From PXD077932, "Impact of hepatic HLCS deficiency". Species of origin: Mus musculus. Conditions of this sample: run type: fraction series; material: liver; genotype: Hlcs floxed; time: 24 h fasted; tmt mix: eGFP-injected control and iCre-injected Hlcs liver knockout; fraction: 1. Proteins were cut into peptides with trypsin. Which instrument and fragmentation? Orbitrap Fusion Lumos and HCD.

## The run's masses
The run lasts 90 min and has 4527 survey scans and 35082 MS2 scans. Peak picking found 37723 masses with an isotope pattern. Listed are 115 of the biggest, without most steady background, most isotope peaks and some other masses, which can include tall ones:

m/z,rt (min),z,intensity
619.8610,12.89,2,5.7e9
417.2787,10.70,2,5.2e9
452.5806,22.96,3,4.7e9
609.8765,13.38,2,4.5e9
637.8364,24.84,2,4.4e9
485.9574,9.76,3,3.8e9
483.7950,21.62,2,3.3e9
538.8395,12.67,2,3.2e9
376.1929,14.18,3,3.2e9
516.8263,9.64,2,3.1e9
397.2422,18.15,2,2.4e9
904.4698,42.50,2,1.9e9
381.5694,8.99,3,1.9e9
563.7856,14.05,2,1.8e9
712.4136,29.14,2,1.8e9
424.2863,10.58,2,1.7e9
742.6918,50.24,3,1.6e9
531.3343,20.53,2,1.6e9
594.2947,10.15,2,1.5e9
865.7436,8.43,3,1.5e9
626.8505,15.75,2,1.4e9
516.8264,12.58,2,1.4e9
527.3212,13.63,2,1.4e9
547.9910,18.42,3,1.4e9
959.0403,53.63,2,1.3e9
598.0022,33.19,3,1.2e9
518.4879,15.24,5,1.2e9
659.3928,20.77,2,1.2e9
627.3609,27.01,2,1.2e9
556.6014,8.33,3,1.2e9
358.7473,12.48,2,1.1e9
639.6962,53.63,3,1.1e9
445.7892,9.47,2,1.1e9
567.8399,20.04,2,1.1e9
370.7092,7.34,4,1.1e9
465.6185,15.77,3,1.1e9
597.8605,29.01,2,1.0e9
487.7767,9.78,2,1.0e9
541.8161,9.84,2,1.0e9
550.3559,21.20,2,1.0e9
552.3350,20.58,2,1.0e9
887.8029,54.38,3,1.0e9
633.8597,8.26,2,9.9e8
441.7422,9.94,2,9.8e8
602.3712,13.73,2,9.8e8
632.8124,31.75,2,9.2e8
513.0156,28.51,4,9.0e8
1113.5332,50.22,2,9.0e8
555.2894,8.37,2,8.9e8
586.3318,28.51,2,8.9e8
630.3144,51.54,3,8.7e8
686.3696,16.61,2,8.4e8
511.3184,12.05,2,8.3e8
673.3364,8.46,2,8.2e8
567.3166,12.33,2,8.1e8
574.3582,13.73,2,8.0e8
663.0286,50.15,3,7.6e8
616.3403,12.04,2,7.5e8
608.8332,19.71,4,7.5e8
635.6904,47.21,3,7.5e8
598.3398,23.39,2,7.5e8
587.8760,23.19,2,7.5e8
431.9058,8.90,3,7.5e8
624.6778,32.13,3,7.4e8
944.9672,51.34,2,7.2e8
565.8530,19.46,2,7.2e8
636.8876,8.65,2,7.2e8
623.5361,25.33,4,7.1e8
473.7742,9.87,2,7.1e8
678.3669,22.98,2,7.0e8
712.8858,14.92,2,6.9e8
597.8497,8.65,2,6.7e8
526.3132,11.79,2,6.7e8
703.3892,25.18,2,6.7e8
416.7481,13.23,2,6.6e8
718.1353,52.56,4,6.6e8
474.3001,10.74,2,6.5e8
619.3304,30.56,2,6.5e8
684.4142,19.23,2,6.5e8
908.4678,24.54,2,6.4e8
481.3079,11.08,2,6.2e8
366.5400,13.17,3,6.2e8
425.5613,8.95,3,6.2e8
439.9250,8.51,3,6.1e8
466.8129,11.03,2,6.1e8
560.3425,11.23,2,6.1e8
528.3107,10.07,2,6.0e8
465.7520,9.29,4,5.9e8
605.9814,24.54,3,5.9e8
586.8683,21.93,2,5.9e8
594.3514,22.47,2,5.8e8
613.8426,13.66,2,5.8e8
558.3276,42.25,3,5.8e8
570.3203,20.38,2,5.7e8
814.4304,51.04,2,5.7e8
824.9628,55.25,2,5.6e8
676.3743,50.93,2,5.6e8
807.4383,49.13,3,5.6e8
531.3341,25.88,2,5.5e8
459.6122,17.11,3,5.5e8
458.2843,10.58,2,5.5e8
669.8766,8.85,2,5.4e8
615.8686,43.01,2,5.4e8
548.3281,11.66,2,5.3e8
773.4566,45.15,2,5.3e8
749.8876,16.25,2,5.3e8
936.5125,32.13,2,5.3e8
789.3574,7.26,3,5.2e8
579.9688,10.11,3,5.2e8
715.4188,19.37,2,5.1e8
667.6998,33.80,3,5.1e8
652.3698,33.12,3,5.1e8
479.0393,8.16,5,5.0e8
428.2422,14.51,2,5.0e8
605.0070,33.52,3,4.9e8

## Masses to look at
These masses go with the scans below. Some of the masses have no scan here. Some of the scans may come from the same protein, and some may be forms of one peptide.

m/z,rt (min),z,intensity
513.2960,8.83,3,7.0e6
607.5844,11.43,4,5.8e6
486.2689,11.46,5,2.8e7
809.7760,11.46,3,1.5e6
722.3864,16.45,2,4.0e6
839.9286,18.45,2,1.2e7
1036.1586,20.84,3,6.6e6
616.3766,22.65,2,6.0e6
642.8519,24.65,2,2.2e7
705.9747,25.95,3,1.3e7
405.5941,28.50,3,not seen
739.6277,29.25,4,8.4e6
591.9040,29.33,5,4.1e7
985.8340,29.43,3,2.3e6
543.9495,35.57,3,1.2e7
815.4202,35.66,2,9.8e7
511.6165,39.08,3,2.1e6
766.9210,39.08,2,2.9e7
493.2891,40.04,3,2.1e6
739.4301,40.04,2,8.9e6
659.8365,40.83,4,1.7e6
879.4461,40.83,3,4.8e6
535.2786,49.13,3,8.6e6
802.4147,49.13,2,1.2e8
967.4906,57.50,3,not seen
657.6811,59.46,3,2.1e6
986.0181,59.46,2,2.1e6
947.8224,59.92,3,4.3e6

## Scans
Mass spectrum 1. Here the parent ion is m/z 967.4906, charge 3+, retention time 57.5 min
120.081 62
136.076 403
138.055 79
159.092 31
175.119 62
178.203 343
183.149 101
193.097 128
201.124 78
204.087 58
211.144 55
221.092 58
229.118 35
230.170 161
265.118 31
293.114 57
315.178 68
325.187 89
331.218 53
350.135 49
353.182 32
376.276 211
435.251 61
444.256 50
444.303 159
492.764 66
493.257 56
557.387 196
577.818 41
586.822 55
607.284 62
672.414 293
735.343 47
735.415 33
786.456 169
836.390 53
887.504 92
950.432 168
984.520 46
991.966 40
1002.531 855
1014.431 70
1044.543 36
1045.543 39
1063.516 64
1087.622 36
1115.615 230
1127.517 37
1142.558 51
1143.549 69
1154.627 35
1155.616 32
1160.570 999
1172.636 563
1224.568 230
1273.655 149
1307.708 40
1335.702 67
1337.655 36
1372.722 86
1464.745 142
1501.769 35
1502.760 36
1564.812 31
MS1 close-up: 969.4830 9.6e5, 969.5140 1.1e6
Fragment ions: 1160.570 is y10-64, 1002.531 is b7, 1172.636 is b9, 136.076 is immonium Y, 672.414 is b4, 1115.615 is b8, 1224.568 is y10, 557.387 is b3, 786.456 is b5, 950.432 is y8-64, 230.170 is tag ion, 444.303 is b2, 1273.655 is y11-64, 1464.745 is b11, 193.097 is int(GY-28), 183.149 is int(LP-28), 887.504 is b6, 325.187 is int(PIN), 1372.722 is y12-64, 201.124 is int(ID-28), 1014.431 is y8, 315.178 is y3-64, 1335.702 is b10, 1063.516 is y9-64, 607.284 is y5-64, 175.119 is y1, 221.092 is int(GY), 293.114 is int(YE), 211.144 is int(LP), 331.218 is b1, 836.390 is y7-64, 350.135 is int(GYE), 735.343 is y6-64, 984.520 is b7-18, 1307.708 is a10, 1127.517 is y9, 1087.622 is a8, 1337.655 is y11, 1502.760 is y13-64 13C, 1154.627 is b9-18, 229.118 is int(ID), 1501.769 is y13-64, 1155.616 is b9-17, 265.118 is int(YE-28)
Possible identities: {"(+229.16)-TIIDNTDLGYEVLPINTQYEGM(+15.99)R": "99%"}

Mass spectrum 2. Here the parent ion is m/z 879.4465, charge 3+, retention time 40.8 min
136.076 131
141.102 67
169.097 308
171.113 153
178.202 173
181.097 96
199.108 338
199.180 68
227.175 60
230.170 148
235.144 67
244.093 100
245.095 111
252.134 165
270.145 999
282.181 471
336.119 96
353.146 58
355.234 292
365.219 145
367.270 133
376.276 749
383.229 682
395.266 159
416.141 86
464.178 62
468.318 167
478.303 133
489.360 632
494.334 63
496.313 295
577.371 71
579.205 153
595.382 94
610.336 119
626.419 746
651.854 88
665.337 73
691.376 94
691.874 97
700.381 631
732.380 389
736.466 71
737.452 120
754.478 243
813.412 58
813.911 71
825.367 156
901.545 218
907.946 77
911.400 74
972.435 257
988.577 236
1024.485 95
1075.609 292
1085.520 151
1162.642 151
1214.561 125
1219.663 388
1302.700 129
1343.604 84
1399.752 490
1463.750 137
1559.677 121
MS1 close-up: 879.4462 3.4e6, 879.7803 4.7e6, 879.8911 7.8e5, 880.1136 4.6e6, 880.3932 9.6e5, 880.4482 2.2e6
Fragment ions: 270.145 is b3, 376.276 is y1, 626.419 is y3, 383.229 is b4, 489.360 is y2, 700.381 is y11-64^2, 1399.752 is y11-64, 282.181 is int(PAL), 732.380 is y11^2, 1219.663 is y9, 199.108 is b2, 169.097 is int(PA), 496.313 is b5, 1075.609 is y7, 355.234 is a4, 754.478 is y4, 988.577 is y6, 901.545 is y5, 468.318 is a5, 252.134 is b3-18, 395.266 is int(PALI), 171.113 is a2, 1162.642 is y8, 230.170 is tag ion, 365.219 is b4-18, 1463.750 is y11, 478.303 is b5-18, 136.076 is immonium Y, 1302.700 is y10-64, 737.452 is y4-17, 610.336 is y9^2, 245.095 is int(PM(+15.99)), 244.093 is int(DQ), 336.119 is int(YGD), 181.097 is b2-18, 595.382 is b6, 416.141 is int(GDQD), 736.466 is y4-18, 577.371 is b6-18, 199.180 is int(LI-28), 141.102 is int(PA-28), 494.334 is int(PALIV), 464.178 is int(YGDQ), 227.175 is int(LI), 813.412 is y20^3
Possible identities: {"TPALIVYGDQDPM(+15.99)GSSSFQHLK(+229.16)": "90%", "TPALIVYGDQDP(+15.99)MGSSSFQHLK(+229.16)": "5%"}
The fragments leave the site open.

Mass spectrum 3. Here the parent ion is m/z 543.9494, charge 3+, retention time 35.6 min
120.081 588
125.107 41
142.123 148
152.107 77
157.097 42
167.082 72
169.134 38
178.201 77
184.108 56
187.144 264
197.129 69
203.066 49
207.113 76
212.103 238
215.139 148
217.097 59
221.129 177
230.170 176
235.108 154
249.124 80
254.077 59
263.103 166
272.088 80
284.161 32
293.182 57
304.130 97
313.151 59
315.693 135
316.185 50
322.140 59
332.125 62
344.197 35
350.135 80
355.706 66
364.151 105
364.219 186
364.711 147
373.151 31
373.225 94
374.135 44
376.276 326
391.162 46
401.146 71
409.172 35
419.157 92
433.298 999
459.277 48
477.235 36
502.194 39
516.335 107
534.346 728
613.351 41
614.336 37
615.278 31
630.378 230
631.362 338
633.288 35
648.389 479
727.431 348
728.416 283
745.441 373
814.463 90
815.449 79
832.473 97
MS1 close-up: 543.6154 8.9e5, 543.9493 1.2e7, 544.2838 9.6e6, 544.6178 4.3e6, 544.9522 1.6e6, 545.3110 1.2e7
Fragment ions: 433.298 is y2, 534.346 is y3, 120.081 is immonium F, 648.389 is y4, 745.441 is y5, 727.431 is y5-18, 631.362 is y4-17, 376.276 is y1, 728.416 is y5-17, 187.144 is a2, 212.103 is int(PN), 630.378 is y4-18, 364.219 is y5-18^2, 221.129 is int(TF-28), 230.170 is tag ion, 263.103 is int(FD), 235.108 is int(SF), 215.139 is b2, 364.711 is y5-17^2, 315.693 is y4-18^2, 516.335 is y3-18, 364.151 is int(TFD), 304.130 is int(SSF-18), 832.473 is y6, 373.225 is y5^2, 814.463 is y6-18, 249.124 is int(TF), 350.135 is int(FDS), 815.449 is y6-17, 207.113 is int(SF-28), 197.129 is b2-18, 332.125 is int(FDS-18), 313.151 is int(PNT), 322.140 is int(SSF), 217.097 is int(SF-18), 184.108 is int(PN-28), 316.185 is y4-17^2, 203.066 is int(DS), 477.235 is b4, 409.172 is int(SSFS), 344.197 is b3-18, 633.288 is b6-18
Possible identities: {"LTFDSSFSPNTGK(+229.16)": "99%"}

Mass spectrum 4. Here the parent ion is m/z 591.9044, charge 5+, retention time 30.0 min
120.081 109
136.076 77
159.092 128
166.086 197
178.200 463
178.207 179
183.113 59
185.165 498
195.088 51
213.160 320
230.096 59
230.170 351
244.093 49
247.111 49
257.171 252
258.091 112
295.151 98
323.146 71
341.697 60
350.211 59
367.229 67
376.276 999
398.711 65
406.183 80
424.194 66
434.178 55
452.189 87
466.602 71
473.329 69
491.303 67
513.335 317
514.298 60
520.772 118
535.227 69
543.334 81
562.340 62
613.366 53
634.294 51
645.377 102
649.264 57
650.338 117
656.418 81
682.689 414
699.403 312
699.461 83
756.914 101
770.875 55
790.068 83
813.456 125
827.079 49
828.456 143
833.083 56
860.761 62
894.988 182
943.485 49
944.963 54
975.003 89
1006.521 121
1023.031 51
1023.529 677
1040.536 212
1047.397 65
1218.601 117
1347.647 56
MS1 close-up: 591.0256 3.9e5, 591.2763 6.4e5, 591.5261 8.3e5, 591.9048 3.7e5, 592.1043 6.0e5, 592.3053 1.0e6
Fragment ions: 376.276 is y1, 1023.529 is y12^2, 185.165 is a2, 682.689 is y12^3, 230.170 is tag ion, 213.160 is b2, 513.335 is y2, 257.171 is y2^2, 1040.536 is y6, 894.988 is y10^2, 828.456 is y4, 159.092 is immonium W, 813.456 is y9^2, 1006.521 is int(PC(+57.02)YLDK(+229.16)), 520.772 is y6^2, 650.338 is y11^3, 258.091 is int(PC(+57.02)), 756.914 is y8^2, 975.003 is y11^2, 790.068 is y16^3, 136.076 is immonium Y, 323.146 is int(GAGH), 466.602 is y7^3, 341.697 is y3-17^2, 350.211 is y3^2, 230.096 is int(PC(+57.02)-28), 649.264 is int(PC(+57.02)YLD), 833.083 is y17^3, 195.088 is int(GH), 943.485 is y5, 247.111 is int(VM(+15.99))
Possible identities: {"VLVM(+15.99)EGAGHPC(+57.02)YLDK(+229.16)PDEWHK(+229.16)": "95%"}

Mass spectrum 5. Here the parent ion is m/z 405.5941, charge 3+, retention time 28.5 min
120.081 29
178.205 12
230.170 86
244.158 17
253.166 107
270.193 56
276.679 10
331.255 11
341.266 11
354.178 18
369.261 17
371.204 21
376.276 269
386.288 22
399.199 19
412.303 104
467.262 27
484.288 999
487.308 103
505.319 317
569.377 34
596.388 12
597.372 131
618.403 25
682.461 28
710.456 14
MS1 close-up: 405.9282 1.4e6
Fragment ions: 484.288 is b4, 505.319 is y2, 376.276 is y1, 597.372 is b5, 253.166 is y2^2, 487.308 is y2-18, 230.170 is tag ion, 270.193 is b2, 569.377 is a5, 682.461 is a6, 467.262 is b4-17, 618.403 is y3, 371.204 is int(RVD), 244.158 is y2-18^2, 369.261 is b3, 710.456 is b6, 341.266 is a3
Possible identities: {"IRVDILEK(+229.16)": "99%"}

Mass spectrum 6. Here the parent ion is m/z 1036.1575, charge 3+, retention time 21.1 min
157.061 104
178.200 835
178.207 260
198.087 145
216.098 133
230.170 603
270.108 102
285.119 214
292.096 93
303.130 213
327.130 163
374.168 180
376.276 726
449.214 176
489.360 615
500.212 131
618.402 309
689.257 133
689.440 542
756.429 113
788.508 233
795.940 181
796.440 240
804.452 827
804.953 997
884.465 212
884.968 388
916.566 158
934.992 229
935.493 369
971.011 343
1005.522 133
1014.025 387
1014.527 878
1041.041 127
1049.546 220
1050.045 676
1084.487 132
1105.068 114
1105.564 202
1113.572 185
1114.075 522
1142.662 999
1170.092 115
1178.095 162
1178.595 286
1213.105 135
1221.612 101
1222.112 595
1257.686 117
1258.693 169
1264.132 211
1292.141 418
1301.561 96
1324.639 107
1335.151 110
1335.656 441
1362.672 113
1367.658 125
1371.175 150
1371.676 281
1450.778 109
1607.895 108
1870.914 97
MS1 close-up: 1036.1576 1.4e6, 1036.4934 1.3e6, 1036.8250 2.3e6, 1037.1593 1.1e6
Fragment ions: 1142.662 is y8, 804.953 is y12^2 13C, 1014.527 is y16^2 13C, 804.452 is y12^2, 376.276 is y1, 489.360 is y2, 230.170 is tag ion, 689.440 is y4, 884.968 is y13^2 13C, 1014.025 is y16^2, 935.493 is y14^2 13C, 618.402 is y3, 1178.595 is y19^2 13C, 796.440 is y12-17^2 13C, 788.508 is y5, 934.992 is y14^2, 1049.546 is y17^2, 285.119 is b3-18, 303.130 is b3, 884.465 is y13^2, 1105.564 is y18-17^2 13C, 1113.572 is y18^2, 795.940 is y12-17^2, 374.168 is b4, 1258.693 is y9 13C, 1178.095 is y19^2, 916.566 is y6, 198.087 is int(SQ-18), 1213.105 is y20-17^2, 216.098 is int(SQ), 500.212 is b6-18, 1257.686 is y9, 1105.068 is y18-17^2, 1607.895 is y12, 157.061 is b2-18, 1221.612 is y20^2, 292.096 is int(SGM(+15.99))
Possible identities: {"SSQASGM(+15.99)SEQASATC(+57.02)PPRDPEQVAELK(+229.16)": "99%"}

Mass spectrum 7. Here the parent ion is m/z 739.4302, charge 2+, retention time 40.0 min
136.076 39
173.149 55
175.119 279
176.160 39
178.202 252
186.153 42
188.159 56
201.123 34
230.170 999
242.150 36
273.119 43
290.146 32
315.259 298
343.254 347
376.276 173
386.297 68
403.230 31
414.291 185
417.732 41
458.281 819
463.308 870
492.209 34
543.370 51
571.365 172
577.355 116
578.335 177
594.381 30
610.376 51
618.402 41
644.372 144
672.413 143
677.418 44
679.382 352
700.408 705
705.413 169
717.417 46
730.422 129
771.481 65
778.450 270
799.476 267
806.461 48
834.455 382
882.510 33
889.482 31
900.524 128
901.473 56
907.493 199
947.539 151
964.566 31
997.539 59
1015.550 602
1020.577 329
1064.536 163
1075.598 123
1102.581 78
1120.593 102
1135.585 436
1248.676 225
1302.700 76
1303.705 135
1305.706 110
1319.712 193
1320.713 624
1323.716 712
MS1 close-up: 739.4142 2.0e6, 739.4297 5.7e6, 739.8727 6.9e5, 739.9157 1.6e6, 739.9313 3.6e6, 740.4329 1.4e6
Fragment ions: 230.170 is tag ion, 463.308 is y2, 458.281 is b2, 700.408 is b4, 1015.550 is b7, 679.382 is y4, 343.254 is b1, 1020.577 is y7, 315.259 is a1, 778.450 is y5, 799.476 is b5, 907.493 is y6, 578.335 is y3, 376.276 is y1, 571.365 is b3, 672.413 is a4, 730.422 is p-18^2, 900.524 is b6, 1102.581 is b8, 771.481 is a5, 997.539 is b7-18, 543.370 is a3, 201.123 is int(VT), 882.510 is b6-18, 889.482 is y6-18
Possible identities: {"(+229.16)-LDLEVTDSK(+229.16)": "99%"}

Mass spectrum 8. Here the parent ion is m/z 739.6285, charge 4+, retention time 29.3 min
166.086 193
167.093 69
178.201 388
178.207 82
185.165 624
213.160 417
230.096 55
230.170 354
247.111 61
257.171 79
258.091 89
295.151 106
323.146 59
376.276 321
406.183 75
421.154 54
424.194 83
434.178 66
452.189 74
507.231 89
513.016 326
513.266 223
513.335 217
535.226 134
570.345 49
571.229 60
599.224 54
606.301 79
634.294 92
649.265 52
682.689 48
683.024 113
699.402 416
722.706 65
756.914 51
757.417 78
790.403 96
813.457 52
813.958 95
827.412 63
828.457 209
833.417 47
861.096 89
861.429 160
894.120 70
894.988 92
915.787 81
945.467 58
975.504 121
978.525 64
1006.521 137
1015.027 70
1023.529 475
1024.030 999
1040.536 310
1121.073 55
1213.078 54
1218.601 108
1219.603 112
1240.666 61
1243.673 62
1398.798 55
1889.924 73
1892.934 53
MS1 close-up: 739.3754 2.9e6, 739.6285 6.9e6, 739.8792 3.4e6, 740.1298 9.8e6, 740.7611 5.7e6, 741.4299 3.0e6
The same neutral mass as scan 4, in a different charge state. Shared peaks include scan 4's y2^2, y4, y6, y8^2, y9^2, y10^2, y12^2 and y12^3.
Fragment ions: 1024.030 is y12^2 13C, 185.165 is a2, 1023.529 is y12^2, 213.160 is b2, 230.170 is tag ion, 376.276 is y1, 1040.536 is y6, 513.335 is y2, 828.457 is y4, 1006.521 is int(PC(+57.02)YLDK(+229.16)), 683.024 is y12^3 13C, 813.958 is y9^2 13C, 894.988 is y10^2, 257.171 is y2^2, 757.417 is y8^2 13C, 323.146 is int(GAGH), 421.154 is int(PC(+57.02)Y), 1213.078 is b19-18^2, 813.457 is y9^2, 649.265 is int(PC(+57.02)YLD), 756.914 is y8^2, 570.345 is int(DK(+229.16)P), 682.689 is y12^3
Possible identities: {"VLVM(+15.99)EGAGHPC(+57.02)YLDK(+229.16)PDEWHK(+229.16)": "95%"}

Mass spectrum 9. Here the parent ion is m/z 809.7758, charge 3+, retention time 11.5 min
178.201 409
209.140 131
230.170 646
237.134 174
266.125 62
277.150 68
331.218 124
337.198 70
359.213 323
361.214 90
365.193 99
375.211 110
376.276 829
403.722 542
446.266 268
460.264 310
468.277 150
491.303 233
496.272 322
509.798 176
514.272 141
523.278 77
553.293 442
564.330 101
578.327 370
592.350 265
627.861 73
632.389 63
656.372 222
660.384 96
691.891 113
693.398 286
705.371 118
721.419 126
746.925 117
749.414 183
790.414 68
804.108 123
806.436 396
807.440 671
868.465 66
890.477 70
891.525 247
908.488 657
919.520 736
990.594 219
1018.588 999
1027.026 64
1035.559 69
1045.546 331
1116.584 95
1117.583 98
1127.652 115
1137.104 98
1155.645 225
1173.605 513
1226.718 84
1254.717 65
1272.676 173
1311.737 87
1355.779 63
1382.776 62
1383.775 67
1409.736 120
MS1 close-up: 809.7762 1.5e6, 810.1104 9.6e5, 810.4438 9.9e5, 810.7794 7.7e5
Fragment ions: 1018.588 is b8, 376.276 is y1, 919.520 is b7, 807.440 is y5, 908.488 is y6, 230.170 is tag ion, 403.722 is b6^2, 1173.605 is y9, 553.293 is b3, 806.436 is b6, 578.327 is b9^2, 1045.546 is y7, 359.213 is b1, 496.272 is b2, 460.264 is b7^2, 693.398 is y4, 592.350 is y3, 891.525 is a7, 491.303 is y2, 1155.645 is b9, 656.372 is b11^2, 990.594 is a8, 749.414 is b5, 509.798 is b8^2, 237.134 is int(VH), 1272.676 is y10, 468.277 is a2, 514.272 is y7-18^2, 209.140 is int(VH-28), 721.419 is a5, 331.218 is a1, 804.108 is p-17^3, 1409.736 is y11, 705.371 is y11^2, 1127.652 is a9, 691.891 is b12^2, 375.211 is b5^2, 365.193 is int(HVGA), 1117.583 is y8 13C, 1116.584 is y8, 1311.737 is b11, 1226.718 is a10, 523.278 is y7^2, 627.861 is b10^2, 890.477 is y6-18, 277.150 is b3^2, 790.414 is y5-17, 1383.775 is b12 13C, 1254.717 is b10, 266.125 is int(GAH), 1382.776 is b12
Possible identities: {"(+229.16)-EHGPVGLVHVGAHTNTTDK(+229.16)": "99%"}

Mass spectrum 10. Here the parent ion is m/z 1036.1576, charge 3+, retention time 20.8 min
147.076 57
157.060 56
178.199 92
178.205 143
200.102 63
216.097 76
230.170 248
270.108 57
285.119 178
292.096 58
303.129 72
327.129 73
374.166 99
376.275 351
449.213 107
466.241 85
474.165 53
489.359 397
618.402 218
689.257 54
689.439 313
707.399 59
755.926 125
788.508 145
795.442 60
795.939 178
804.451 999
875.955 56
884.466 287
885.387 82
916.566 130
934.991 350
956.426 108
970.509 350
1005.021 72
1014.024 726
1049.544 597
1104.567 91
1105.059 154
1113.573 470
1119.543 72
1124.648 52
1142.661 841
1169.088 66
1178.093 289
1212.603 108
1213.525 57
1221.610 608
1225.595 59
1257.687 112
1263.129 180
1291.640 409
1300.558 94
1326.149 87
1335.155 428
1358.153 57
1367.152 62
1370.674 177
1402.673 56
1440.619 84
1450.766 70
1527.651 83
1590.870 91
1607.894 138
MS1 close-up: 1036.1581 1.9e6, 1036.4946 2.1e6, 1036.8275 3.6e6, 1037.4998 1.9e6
The same precursor as scan 6 and at about the same time. Recurring here: that scan's y12^2, y13^2, y14^2, y16^2, y17^2, y18^2, y19^2 and y20^2.
Fragment ions: 804.451 is y12^2, 1142.661 is y8, 1014.024 is y16^2, 1221.610 is y20^2, 1049.544 is y17^2, 1113.573 is y18^2, 1335.155 is y23-64^2, 489.359 is y2, 376.275 is y1, 970.509 is y15^2, 934.991 is y14^2, 689.439 is y4, 1178.093 is y19^2, 884.466 is y13^2, 230.170 is tag ion, 618.402 is y3, 285.119 is b3-18, 795.939 is y12-17^2, 1370.674 is y24-64^2, 1105.059 is y18-17^2, 788.508 is y5, 1607.894 is y12, 916.566 is y6, 755.926 is y11^2, 1257.687 is y9, 1212.603 is y20-18^2, 374.166 is b4, 1300.558 is b25-18^2, 1590.870 is y12-17, 1104.567 is y18-18^2, 466.241 is int(PPRD), 216.097 is int(SQ), 303.129 is b3, 1005.021 is y16-18^2, 1169.088 is y19-18^2, 200.102 is int(QA), 1367.152 is y23^2, 795.442 is y12-18^2, 707.399 is y10^2, 292.096 is int(SGM(+15.99)), 147.076 is a2, 1358.153 is y23-18^2, 157.060 is b2-18, 875.955 is y13-17^2, 1402.673 is y24^2, 1124.648 is y8-18
Possible identities: {"SSQASGM(+15.99)SEQASATC(+57.02)PPRDPEQVAELK(+229.16)": "99%"}

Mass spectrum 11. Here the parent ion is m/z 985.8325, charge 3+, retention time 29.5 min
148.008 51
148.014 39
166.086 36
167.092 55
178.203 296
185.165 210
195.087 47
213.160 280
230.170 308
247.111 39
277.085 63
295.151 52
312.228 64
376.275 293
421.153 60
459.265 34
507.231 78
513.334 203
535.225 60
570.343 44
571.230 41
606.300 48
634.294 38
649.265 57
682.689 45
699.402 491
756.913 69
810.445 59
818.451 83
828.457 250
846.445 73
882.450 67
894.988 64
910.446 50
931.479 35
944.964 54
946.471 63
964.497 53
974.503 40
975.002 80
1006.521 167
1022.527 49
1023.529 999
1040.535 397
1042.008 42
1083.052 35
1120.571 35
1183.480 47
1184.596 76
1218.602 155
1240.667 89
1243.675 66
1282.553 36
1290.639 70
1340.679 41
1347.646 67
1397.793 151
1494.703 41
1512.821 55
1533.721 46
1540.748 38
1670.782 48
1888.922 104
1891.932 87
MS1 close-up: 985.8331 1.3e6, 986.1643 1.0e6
Same neutral mass as scan 8, in a different charge state and at about the same time. Recurring here: scan 8's b2, y1, y2, y4, y6, y8^2, y10^2 and y12^2.
Fragment ions: 1023.529 is y12^2, 1040.535 is y6, 230.170 is tag ion, 376.275 is y1, 213.160 is b2, 828.457 is y4, 185.165 is a2, 513.334 is y2, 1006.521 is int(PC(+57.02)YLDK(+229.16)), 1397.793 is y7, 975.002 is y11^2, 1184.596 is y16^2, 846.445 is b9-64, 756.913 is y8^2, 882.450 is a9, 312.228 is b3, 894.988 is y10^2, 277.085 is int(M(+15.99)E), 421.153 is int(PC(+57.02)Y), 810.445 is y4-18, 649.265 is int(PC(+57.02)YLD), 1512.821 is y8, 167.092 is int(GH-28), 964.497 is p-64^3, 910.446 is b9, 1022.527 is y6-18, 195.087 is int(GH), 570.343 is int(DK(+229.16)P), 1494.703 is b14-64, 247.111 is int(VM(+15.99)), 1083.052 is y13-18^2, 1120.571 is y14^2, 459.265 is b4
Possible identities: {"VLVM(+15.99)EGAGHPC(+57.02)YLDK(+229.16)PDEWHK(+229.16)": "99%"}

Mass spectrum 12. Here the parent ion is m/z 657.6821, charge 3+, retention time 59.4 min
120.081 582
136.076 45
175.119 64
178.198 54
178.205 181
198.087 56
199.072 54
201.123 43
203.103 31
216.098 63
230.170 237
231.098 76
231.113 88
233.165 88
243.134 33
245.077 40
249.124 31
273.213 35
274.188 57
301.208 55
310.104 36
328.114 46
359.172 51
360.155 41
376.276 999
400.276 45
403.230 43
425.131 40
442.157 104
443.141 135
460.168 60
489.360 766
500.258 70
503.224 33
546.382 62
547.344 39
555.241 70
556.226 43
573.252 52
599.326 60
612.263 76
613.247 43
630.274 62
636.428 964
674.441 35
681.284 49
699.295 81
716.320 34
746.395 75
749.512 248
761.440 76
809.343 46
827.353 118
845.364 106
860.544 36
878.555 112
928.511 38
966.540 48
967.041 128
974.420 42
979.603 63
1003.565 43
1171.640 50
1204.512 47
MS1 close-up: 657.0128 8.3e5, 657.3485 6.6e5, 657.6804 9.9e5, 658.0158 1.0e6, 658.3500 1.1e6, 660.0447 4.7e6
Fragment ions: 376.276 is y1, 636.428 is y3, 489.360 is y2, 120.081 is immonium F, 749.512 is y4, 230.170 is tag ion, 443.141 is b4-17, 827.353 is b8-18, 878.555 is y5, 845.364 is b8, 442.157 is b4-18, 231.113 is int(FT-18), 699.295 is b7-18, 231.098 is int(TE), 612.263 is b6-18, 555.241 is b5-18, 216.098 is b2, 979.603 is y6, 630.274 is b6, 460.168 is b4, 198.087 is b2-18, 199.072 is b2-17, 573.252 is b5, 1204.512 is b11-18, 328.114 is b3-17, 613.247 is b6-17, 556.226 is b5-17, 974.420 is b9-18, 245.077 is int(ED), 860.544 is y5-18, 243.134 is int(EI), 249.124 is int(FT), 203.103 is int(TE-28)
Possible identities: {"QSEDLGSQFTEIFIK(+229.16)": "99%"}

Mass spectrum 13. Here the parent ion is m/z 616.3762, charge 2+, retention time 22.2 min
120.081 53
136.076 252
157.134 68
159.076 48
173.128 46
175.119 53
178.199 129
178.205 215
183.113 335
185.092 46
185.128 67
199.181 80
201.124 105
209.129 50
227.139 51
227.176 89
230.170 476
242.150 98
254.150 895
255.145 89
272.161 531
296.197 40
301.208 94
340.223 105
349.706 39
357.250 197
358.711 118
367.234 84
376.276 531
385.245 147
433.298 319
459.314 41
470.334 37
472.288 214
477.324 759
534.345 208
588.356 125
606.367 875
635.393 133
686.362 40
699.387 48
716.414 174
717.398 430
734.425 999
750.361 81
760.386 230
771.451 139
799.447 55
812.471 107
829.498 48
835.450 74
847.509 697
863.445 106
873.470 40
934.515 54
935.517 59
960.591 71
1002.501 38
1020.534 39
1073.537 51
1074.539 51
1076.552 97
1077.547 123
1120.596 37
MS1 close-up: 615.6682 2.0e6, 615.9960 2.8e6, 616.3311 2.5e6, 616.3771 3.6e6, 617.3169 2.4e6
Fragment ions: 734.425 is y4, 254.150 is b3-18, 606.367 is y3, 477.324 is y2, 847.509 is y5, 376.276 is y1, 272.161 is b3, 230.170 is tag ion, 717.398 is y4-17, 183.113 is b2-18, 472.288 is y6-17^2, 357.250 is a4, 716.414 is y4-18, 385.245 is b4, 588.356 is y3-18, 358.711 is y4-18^2, 201.124 is b2, 242.150 is int(LQ), 227.176 is int(LL), 367.234 is b4-18, 199.181 is int(LL-28), 960.591 is y6, 157.134 is int(AL-28), 185.128 is int(AL), 829.498 is y5-18, 159.076 is int(SA), 173.128 is a2, 459.314 is y2-18
Possible identities: {"LSALLQETK(+229.16)": "99%"}

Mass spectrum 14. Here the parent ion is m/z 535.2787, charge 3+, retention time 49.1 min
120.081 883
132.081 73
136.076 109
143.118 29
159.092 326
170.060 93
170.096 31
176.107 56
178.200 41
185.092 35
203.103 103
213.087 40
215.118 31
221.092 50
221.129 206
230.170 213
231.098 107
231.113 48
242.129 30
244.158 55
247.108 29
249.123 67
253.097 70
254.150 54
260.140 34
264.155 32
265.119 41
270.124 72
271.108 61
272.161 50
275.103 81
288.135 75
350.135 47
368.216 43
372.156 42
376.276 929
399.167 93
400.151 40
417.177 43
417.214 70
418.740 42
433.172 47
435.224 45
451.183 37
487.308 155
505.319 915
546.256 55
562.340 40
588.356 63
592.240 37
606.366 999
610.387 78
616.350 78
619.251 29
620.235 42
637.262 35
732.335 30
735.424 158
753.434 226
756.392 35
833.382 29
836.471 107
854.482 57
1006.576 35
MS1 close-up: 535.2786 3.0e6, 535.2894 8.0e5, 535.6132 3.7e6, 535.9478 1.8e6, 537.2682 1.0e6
Fragment ions: 606.366 is y3, 376.276 is y1, 505.319 is y2, 120.081 is immonium F, 159.092 is immonium W, 753.434 is y4, 230.170 is tag ion, 221.129 is int(TF-28), 735.424 is y4-18, 487.308 is y2-18, 136.076 is immonium Y, 231.098 is int(TE), 836.471 is y5-18, 203.103 is int(TE-28), 399.167 is b3-18, 288.135 is b2, 270.124 is b2-18, 249.123 is int(TF), 588.356 is y3-18, 854.482 is y5, 244.158 is y2-18^2, 254.150 is int(GLT-18), 221.092 is int(YG), 272.161 is int(GLT), 231.113 is int(TF-18), 350.135 is int(EYG), 435.224 is int(YGLT), 417.177 is b3, 368.216 is y4-18^2, 418.740 is y5-18^2, 213.087 is int(TE-18), 451.183 is int(TEYG), 637.262 is b5, 1006.576 is y7-18, 260.140 is a2, 732.335 is b6-18, 619.251 is b5-18, 833.382 is b7-18
Possible identities: {"WTEYGLTFTEK(+229.16)": "99%"}

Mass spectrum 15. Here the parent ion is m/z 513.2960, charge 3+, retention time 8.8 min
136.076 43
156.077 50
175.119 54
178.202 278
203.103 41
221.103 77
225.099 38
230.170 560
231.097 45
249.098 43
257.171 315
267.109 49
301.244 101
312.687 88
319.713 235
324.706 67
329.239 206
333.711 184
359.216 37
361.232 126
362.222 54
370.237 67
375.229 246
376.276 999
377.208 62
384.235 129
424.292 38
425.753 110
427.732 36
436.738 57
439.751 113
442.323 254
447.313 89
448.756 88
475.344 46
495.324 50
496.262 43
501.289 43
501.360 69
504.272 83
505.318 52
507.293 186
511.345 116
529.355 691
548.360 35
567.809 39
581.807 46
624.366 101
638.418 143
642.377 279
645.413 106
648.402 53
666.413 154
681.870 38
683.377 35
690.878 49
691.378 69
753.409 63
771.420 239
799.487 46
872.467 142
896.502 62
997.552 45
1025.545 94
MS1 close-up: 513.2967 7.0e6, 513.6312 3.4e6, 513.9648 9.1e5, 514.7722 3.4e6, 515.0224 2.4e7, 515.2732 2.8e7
Fragment ions: 376.276 is y1, 529.355 is b3, 230.170 is tag ion, 257.171 is y2^2, 642.377 is y3, 442.323 is b2, 375.229 is b5-18^2, 771.420 is y4, 329.239 is b1, 507.293 is p-18^3, 333.711 is b4^2, 666.413 is b4, 638.418 is a4, 872.467 is y5, 384.235 is b5^2, 511.345 is b3-18, 439.751 is b6-18^2, 624.366 is y3-18, 301.244 is a1, 1025.545 is b7, 312.687 is y3-18^2, 448.756 is b6^2, 504.272 is b7-18^2, 501.360 is a3, 324.706 is b4-18^2, 753.409 is y4-18, 377.208 is y4-18^2, 896.502 is b6, 436.738 is y5^2, 648.402 is b4-18, 495.324 is y2-18, 267.109 is int(EH), 581.807 is b8^2, 997.552 is a7, 231.097 is int(TE), 496.262 is y6-18^2, 249.098 is int(EH-18), 203.103 is int(TE-28), 225.099 is int(SH), 427.732 is y5-18^2
Possible identities: {"(+229.16)-VLSHTEEHK(+229.16)": "99%"}

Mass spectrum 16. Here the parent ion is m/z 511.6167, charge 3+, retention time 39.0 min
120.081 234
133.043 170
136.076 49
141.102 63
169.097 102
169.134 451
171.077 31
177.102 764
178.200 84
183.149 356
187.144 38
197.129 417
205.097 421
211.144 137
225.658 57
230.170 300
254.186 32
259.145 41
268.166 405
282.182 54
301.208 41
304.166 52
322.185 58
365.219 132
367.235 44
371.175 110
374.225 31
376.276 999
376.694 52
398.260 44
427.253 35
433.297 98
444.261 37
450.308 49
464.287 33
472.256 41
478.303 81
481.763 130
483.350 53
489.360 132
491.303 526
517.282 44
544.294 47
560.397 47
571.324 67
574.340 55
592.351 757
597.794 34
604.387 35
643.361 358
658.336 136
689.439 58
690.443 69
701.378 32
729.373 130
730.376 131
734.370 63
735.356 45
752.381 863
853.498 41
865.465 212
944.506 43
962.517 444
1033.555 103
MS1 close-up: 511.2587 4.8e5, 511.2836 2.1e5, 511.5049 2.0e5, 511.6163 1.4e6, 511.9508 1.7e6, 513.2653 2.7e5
Fragment ions: 376.276 is y1, 752.381 is y4, 177.102 is a2, 592.351 is y3, 491.303 is y2, 169.134 is int(VP-28), 962.517 is y6, 205.097 is b2, 197.129 is int(VP), 268.166 is int(PVA), 183.149 is int(PI-28), 230.170 is tag ion, 120.081 is immonium F, 865.465 is y5, 133.043 is immonium C(cam), 211.144 is int(PI), 365.219 is int(PVAP), 481.763 is y6^2, 371.175 is int(PIC(+57.02)), 1033.555 is y7, 169.097 is int(AP), 478.303 is int(PVAPI), 571.324 is b6, 141.102 is int(AP-28), 734.370 is y4-18, 574.340 is y3-18, 282.182 is int(API), 304.166 is b3, 376.694 is y4^2, 735.356 is y4-17, 367.235 is int(VPVA), 517.282 is y7^2, 944.506 is y6-18
Possible identities: {"GFVPVAPIC(+57.02)TDK(+229.16)": "99%"}

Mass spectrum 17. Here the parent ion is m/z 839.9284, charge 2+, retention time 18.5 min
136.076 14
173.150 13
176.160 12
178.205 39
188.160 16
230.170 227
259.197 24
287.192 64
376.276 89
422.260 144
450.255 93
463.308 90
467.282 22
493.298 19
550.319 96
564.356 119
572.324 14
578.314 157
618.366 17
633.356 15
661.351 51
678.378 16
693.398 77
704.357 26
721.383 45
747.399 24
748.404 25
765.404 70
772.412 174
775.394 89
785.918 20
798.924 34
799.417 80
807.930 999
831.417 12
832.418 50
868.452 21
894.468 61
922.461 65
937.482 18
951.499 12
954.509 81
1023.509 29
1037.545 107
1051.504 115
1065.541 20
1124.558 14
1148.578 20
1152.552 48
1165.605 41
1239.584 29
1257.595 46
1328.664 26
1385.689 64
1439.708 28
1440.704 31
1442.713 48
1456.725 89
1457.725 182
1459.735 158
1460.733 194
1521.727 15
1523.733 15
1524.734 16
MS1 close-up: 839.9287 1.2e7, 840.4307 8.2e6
Fragment ions: 807.930 is p-64^2, 230.170 is tag ion, 578.314 is b3, 422.260 is a2, 564.356 is y3, 1051.504 is b7-64, 1037.545 is y7-64, 550.319 is a3, 450.255 is b2, 463.308 is y2, 376.276 is y1, 775.394 is b5-64, 954.509 is y6, 693.398 is y4, 922.461 is b6-64, 287.192 is b1, 661.351 is b4-64, 1152.552 is b8-64, 1165.605 is y8-64, 1239.584 is b9-64, 1328.664 is y9-64, 259.197 is a1, 937.482 is y6-17, 136.076 is immonium Y, 831.417 is p-17^2
Possible identities: {"(+229.16)-GYQM(+15.99)NFETSK(+229.16)": "99%"}

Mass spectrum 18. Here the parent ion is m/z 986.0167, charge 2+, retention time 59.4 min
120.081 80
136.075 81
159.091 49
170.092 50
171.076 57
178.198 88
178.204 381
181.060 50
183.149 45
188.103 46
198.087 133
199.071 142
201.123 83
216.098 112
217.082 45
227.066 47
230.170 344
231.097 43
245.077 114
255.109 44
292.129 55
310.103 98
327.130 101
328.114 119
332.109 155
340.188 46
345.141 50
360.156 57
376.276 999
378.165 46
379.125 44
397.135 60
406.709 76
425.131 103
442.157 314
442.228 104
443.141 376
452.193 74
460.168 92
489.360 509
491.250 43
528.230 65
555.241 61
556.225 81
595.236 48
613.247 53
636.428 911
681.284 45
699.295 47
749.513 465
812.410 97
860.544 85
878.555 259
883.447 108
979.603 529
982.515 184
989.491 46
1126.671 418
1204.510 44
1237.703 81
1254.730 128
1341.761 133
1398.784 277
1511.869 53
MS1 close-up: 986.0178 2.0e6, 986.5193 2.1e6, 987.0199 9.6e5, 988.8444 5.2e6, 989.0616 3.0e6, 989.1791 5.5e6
Same neutral mass as scan 12, at another charge and at about the same time. Shared peaks include scan 12's b2, b4, y1, y2, y3, y4, y5 and y6.
Fragment ions: 376.276 is y1, 636.428 is y3, 979.603 is y6, 489.360 is y2, 749.513 is y4, 1126.671 is y7, 443.141 is b4-17, 230.170 is tag ion, 442.157 is b4-18, 1398.784 is y10, 878.555 is y5, 332.109 is int(SED), 199.071 is b2-17, 198.087 is b2-18, 1341.761 is y9, 1254.730 is y8, 328.114 is b3-17, 245.077 is int(ED), 216.098 is b2, 327.130 is b3-18, 460.168 is b4, 860.544 is y5-18, 556.225 is b5-17, 1237.703 is y8-17, 120.081 is immonium F, 555.241 is b5-18, 360.156 is int(FTE-18), 613.247 is b6-17, 1511.869 is y11, 345.141 is b3, 227.066 is int(ED-18), 699.295 is b7-18, 188.103 is a2, 378.165 is int(FTE), 217.082 is int(SE), 1204.510 is b11-18, 491.250 is int(FTEI), 231.097 is int(TE)
Possible identities: {"QSEDLGSQFTEIFIK(+229.16)": "99%"}

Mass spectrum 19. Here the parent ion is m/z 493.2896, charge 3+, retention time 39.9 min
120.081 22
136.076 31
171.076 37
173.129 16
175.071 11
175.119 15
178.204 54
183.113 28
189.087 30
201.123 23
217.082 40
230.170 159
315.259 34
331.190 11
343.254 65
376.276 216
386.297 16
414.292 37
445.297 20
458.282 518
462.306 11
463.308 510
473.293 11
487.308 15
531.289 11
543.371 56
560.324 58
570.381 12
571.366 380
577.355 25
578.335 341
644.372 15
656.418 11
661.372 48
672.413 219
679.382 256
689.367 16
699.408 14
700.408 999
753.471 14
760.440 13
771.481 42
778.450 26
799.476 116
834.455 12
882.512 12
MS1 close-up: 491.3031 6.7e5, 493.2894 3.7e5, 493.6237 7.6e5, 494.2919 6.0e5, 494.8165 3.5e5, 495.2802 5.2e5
The same neutral mass as scan 7, in a different charge state and at about the same time. Recurring here: that scan's b3, b4, b5, y1, y2, y3, y4 and y5.
Fragment ions: 700.408 is b4, 458.282 is b2, 463.308 is y2, 571.366 is b3, 578.335 is y3, 679.382 is y4, 672.413 is a4, 376.276 is y1, 230.170 is tag ion, 799.476 is b5, 343.254 is b1, 560.324 is y3-18, 543.371 is a3, 661.372 is y4-18, 771.481 is a5, 217.082 is int(TD), 315.259 is a1, 189.087 is int(TD-28), 183.113 is int(VT-18), 778.450 is y5, 201.123 is int(VT), 445.297 is y2-18, 173.129 is int(VT-28), 760.440 is y5-18, 882.512 is b6-18, 331.190 is y4-18^2
Possible identities: {"(+229.16)-LDLEVTDSK(+229.16)": "99%"}

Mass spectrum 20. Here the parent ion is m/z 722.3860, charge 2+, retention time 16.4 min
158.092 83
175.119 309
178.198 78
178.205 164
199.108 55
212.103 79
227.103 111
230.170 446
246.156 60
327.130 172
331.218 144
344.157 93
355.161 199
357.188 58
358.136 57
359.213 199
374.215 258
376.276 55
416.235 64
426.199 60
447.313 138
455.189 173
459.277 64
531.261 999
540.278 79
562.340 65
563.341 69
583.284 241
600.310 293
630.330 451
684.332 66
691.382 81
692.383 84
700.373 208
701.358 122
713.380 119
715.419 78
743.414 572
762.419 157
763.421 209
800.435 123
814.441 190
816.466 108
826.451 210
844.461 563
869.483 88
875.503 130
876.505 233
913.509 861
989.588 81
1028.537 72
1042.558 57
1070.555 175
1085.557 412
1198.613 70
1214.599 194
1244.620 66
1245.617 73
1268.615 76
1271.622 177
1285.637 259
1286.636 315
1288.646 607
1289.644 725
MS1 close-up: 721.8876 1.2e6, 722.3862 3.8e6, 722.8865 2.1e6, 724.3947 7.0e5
Fragment ions: 531.261 is b3, 913.509 is y8, 743.414 is b5, 844.461 is b6, 630.330 is b4, 230.170 is tag ion, 1085.557 is y10, 175.119 is y1, 600.310 is y5, 374.215 is y3, 583.284 is y5-17, 826.451 is b6-18, 355.161 is int(PEQ), 359.213 is b1, 814.441 is y7, 1070.555 is b8, 331.218 is a1, 701.358 is y6, 713.380 is p-18^2, 227.103 is int(PE), 816.466 is a6, 158.092 is y1-17, 715.419 is a5, 1028.537 is y9, 1198.613 is b9, 684.332 is y6-17, 416.235 is b2, 426.199 is int(PEQA), 246.156 is y2, 357.188 is y3-17, 1042.558 is a8, 199.108 is int(TP)
Possible identities: {"(+229.16)-EGDVLTPEQAR": "99%"}

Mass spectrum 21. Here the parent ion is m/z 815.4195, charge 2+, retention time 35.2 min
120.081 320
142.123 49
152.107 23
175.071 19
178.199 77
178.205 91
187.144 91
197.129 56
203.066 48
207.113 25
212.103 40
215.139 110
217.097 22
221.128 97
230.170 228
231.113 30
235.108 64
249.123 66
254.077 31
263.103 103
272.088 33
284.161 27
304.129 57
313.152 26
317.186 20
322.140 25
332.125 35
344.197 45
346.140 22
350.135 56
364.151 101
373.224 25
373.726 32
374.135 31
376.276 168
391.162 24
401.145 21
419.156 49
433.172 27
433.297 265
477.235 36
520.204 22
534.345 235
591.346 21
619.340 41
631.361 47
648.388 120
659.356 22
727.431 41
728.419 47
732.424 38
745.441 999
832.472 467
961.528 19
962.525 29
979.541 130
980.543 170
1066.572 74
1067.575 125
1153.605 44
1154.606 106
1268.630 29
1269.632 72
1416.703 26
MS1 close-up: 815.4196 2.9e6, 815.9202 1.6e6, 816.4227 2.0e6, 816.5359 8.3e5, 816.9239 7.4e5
The same neutral mass as scan 3, in a different charge state and at about the same time. The peaks in common include that scan's b2, b4, y1, y2, y3, y4, y5 and y6.
Fragment ions: 745.441 is y5, 832.472 is y6, 120.081 is immonium F, 433.297 is y2, 534.345 is y3, 230.170 is tag ion, 376.276 is y1, 979.541 is y7, 648.388 is y4, 215.139 is b2, 263.103 is int(FD), 364.151 is int(TFD), 221.128 is int(TF-28), 187.144 is a2, 1066.572 is y8, 249.123 is int(TF), 235.108 is int(SF), 304.129 is int(SSF-18), 197.129 is b2-18, 350.135 is int(FDS), 203.066 is int(DS), 728.419 is y5-17, 631.361 is y4-17, 344.197 is b3-18, 1153.605 is y9, 727.431 is y5-18, 212.103 is int(PN), 477.235 is b4, 332.125 is int(FDS-18), 231.113 is int(TF-18), 1268.630 is y10, 313.152 is int(PNT), 207.113 is int(SF-28), 322.140 is int(SSF), 346.140 is int(TFD-18), 217.097 is int(SF-18), 961.528 is y7-18, 175.071 is int(SS)
Possible identities: {"LTFDSSFSPNTGK(+229.16)": "99%"}

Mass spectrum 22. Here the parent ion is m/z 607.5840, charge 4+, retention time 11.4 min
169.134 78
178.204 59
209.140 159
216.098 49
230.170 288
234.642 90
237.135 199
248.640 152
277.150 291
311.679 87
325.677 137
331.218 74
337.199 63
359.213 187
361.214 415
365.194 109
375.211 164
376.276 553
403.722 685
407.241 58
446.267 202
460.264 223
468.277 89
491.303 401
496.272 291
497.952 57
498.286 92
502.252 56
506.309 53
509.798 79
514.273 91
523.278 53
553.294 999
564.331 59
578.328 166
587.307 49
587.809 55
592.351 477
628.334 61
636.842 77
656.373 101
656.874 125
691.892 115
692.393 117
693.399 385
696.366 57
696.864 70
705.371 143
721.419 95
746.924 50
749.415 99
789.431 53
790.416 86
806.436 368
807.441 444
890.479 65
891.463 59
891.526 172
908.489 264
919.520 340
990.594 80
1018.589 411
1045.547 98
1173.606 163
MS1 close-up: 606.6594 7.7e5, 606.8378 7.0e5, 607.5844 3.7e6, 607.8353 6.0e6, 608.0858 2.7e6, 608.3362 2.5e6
The same neutral mass as scan 9, at another charge and at about the same time. The peaks in common include that scan's y3, y4, y5, y6, y7, y7^2, y9 and y11^2.
Fragment ions: 553.294 is b3, 403.722 is b6^2, 376.276 is y1, 592.351 is y3, 807.441 is y5, 1018.589 is b8, 491.303 is y2, 693.399 is y4, 806.436 is b6, 919.520 is b7, 277.150 is b3^2, 496.272 is b2, 230.170 is tag ion, 908.489 is y6, 460.264 is b7^2, 237.135 is int(VH), 359.213 is b1, 891.526 is a7, 578.328 is b9^2, 375.211 is b5^2, 1173.606 is y9, 209.140 is int(VH-28), 248.640 is b2^2, 705.371 is y11^2, 325.677 is b4^2, 656.874 is b11^2 13C, 692.393 is b12^2 13C, 691.892 is b12^2, 365.194 is int(HVGA), 656.373 is b11^2, 749.415 is b5, 1045.547 is y7, 721.419 is a5, 514.273 is y7-18^2, 468.277 is a2, 790.416 is y5-17, 990.594 is a8, 509.798 is b8^2, 636.842 is y10^2, 331.218 is a1, 696.864 is y11-17^2, 890.479 is y6-18, 628.334 is y10-17^2, 891.463 is y6-17, 407.241 is int(GLVH), 696.366 is y11-18^2, 587.809 is y9^2 13C, 523.278 is y7^2, 789.431 is y5-18, 587.307 is y9^2, 216.098 is int(TN)
Possible identities: {"(+229.16)-EHGPVGLVHVGAHTNTTDK(+229.16)": "99%"}

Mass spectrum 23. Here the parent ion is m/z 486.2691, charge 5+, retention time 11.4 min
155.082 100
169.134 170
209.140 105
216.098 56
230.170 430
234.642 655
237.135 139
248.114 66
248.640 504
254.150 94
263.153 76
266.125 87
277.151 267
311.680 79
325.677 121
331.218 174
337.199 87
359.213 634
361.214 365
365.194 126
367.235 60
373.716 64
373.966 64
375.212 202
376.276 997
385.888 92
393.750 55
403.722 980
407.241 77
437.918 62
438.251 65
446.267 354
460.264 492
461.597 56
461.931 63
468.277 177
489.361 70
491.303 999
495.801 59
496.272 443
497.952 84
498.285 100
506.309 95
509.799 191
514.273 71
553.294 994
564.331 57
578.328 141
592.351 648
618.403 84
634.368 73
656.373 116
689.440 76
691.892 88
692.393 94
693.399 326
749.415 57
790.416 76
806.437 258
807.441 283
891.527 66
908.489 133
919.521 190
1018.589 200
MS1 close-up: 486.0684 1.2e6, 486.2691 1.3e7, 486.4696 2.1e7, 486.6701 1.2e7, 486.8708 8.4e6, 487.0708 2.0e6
Same neutral mass as scan 22, at another charge and at about the same time. Shared peaks include that scan's b11^2, b12^2, y1, y2, y3, y4, y5 and y6.
Fragment ions: 491.303 is y2, 376.276 is y1, 553.294 is b3, 403.722 is b6^2, 592.351 is y3, 359.213 is b1, 248.640 is b2^2, 460.264 is b7^2, 496.272 is b2, 230.170 is tag ion, 693.399 is y4, 807.441 is y5, 277.151 is b3^2, 806.437 is b6, 375.212 is b5^2, 1018.589 is b8, 509.799 is b8^2, 919.521 is b7, 468.277 is a2, 331.218 is a1, 578.328 is b9^2, 237.135 is int(VH), 908.489 is y6, 365.194 is int(HVGA), 325.677 is b4^2, 656.373 is b11^2, 209.140 is int(VH-28), 155.082 is int(GP), 254.150 is int(GPV), 692.393 is b12^2 13C, 385.888 is b9^3, 691.892 is b12^2, 266.125 is int(GAH), 407.241 is int(GLVH), 790.416 is y5-17, 514.273 is y7-18^2, 891.527 is a7, 438.251 is b11^3 13C, 461.931 is b12^3 13C, 437.918 is b11^3, 367.235 is int(PVGL), 749.415 is b5, 216.098 is int(TN), 461.597 is b12^3
Possible identities: {"(+229.16)-EHGPVGLVHVGAHTNTTDK(+229.16)": "99%"}

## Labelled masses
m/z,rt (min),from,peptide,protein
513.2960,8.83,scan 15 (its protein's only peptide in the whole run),(+229.16)-VLSHTEEHK(+229.16),Hacd2 (rests on one peptide)
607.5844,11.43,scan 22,(+229.16)-EHGPVGLVHVGAHTNTTDK(+229.16),Agmat
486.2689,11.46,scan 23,(+229.16)-EHGPVGLVHVGAHTNTTDK(+229.16),Agmat
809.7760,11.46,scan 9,(+229.16)-EHGPVGLVHVGAHTNTTDK(+229.16),Agmat
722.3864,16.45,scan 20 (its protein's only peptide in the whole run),(+229.16)-EGDVLTPEQAR,Mrto4 (rests on one peptide)
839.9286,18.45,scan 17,(+229.16)-GYQM(+15.99)NFETSK(+229.16),Vdac1
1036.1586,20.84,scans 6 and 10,SSQASGM(+15.99)SEQASATC(+57.02)PPRDPEQVAELK(+229.16),Uso1
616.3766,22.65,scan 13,LSALLQETK(+229.16),Uso1
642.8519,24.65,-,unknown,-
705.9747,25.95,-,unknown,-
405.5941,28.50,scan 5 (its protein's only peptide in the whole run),IRVDILEK(+229.16),Gstm6 (rests on one peptide)
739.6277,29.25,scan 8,VLVM(+15.99)EGAGHPC(+57.02)YLDK(+229.16)PDEWHK(+229.16),Abhd14b
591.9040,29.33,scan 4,VLVM(+15.99)EGAGHPC(+57.02)YLDK(+229.16)PDEWHK(+229.16),Abhd14b
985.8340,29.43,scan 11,VLVM(+15.99)EGAGHPC(+57.02)YLDK(+229.16)PDEWHK(+229.16),Abhd14b
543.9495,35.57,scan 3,LTFDSSFSPNTGK(+229.16),Vdac1
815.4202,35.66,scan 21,LTFDSSFSPNTGK(+229.16),Vdac1
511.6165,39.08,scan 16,GFVPVAPIC(+57.02)TDK(+229.16),Abhd14b
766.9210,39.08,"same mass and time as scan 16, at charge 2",GFVPVAPIC(+57.02)TDK(+229.16),Abhd14b
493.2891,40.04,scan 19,(+229.16)-LDLEVTDSK(+229.16),Uso1
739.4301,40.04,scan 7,(+229.16)-LDLEVTDSK(+229.16),Uso1
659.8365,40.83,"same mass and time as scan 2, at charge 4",TPALIVYGDQDPM(+15.99)GSSSFQHLK(+229.16) (site uncertain),Abhd14b
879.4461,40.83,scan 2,TPALIVYGDQDPM(+15.99)GSSSFQHLK(+229.16) (site uncertain),Abhd14b
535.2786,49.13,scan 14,WTEYGLTFTEK(+229.16),Vdac1
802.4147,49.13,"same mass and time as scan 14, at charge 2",WTEYGLTFTEK(+229.16),Vdac1
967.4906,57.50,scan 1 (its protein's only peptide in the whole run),(+229.16)-TIIDNTDLGYEVLPINTQYEGM(+15.99)R,Slc25a46 (rests on one peptide)
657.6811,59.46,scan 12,QSEDLGSQFTEIFIK(+229.16),Uso1
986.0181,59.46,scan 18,QSEDLGSQFTEIFIK(+229.16),Uso1
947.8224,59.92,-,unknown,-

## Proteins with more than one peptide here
- Scans 2, 4, 8, 11 and 16: 3 peptides of Putative protein-lysine deacylase ABHD14B (Abhd14b, Q8VCR7). These scans cover residues 130-141, 152-173 and 180-200 of its 210 residues.
- Scans 3, 14, 17 and 21: 3 peptides of Non-selective voltage-gated ion channel VDAC1 (Vdac1, Q60932). These scans cover residues 77-87, 110-122 and 165-174 of its 296 residues.
- Scans 6, 7, 10, 12, 13, 18 and 19: 4 peptides of General vesicular transport factor p115 (Uso1, Q9Z1Z0). These scans cover residues 105-119, 765-791, 850-858 and 895-903 of its 959 residues.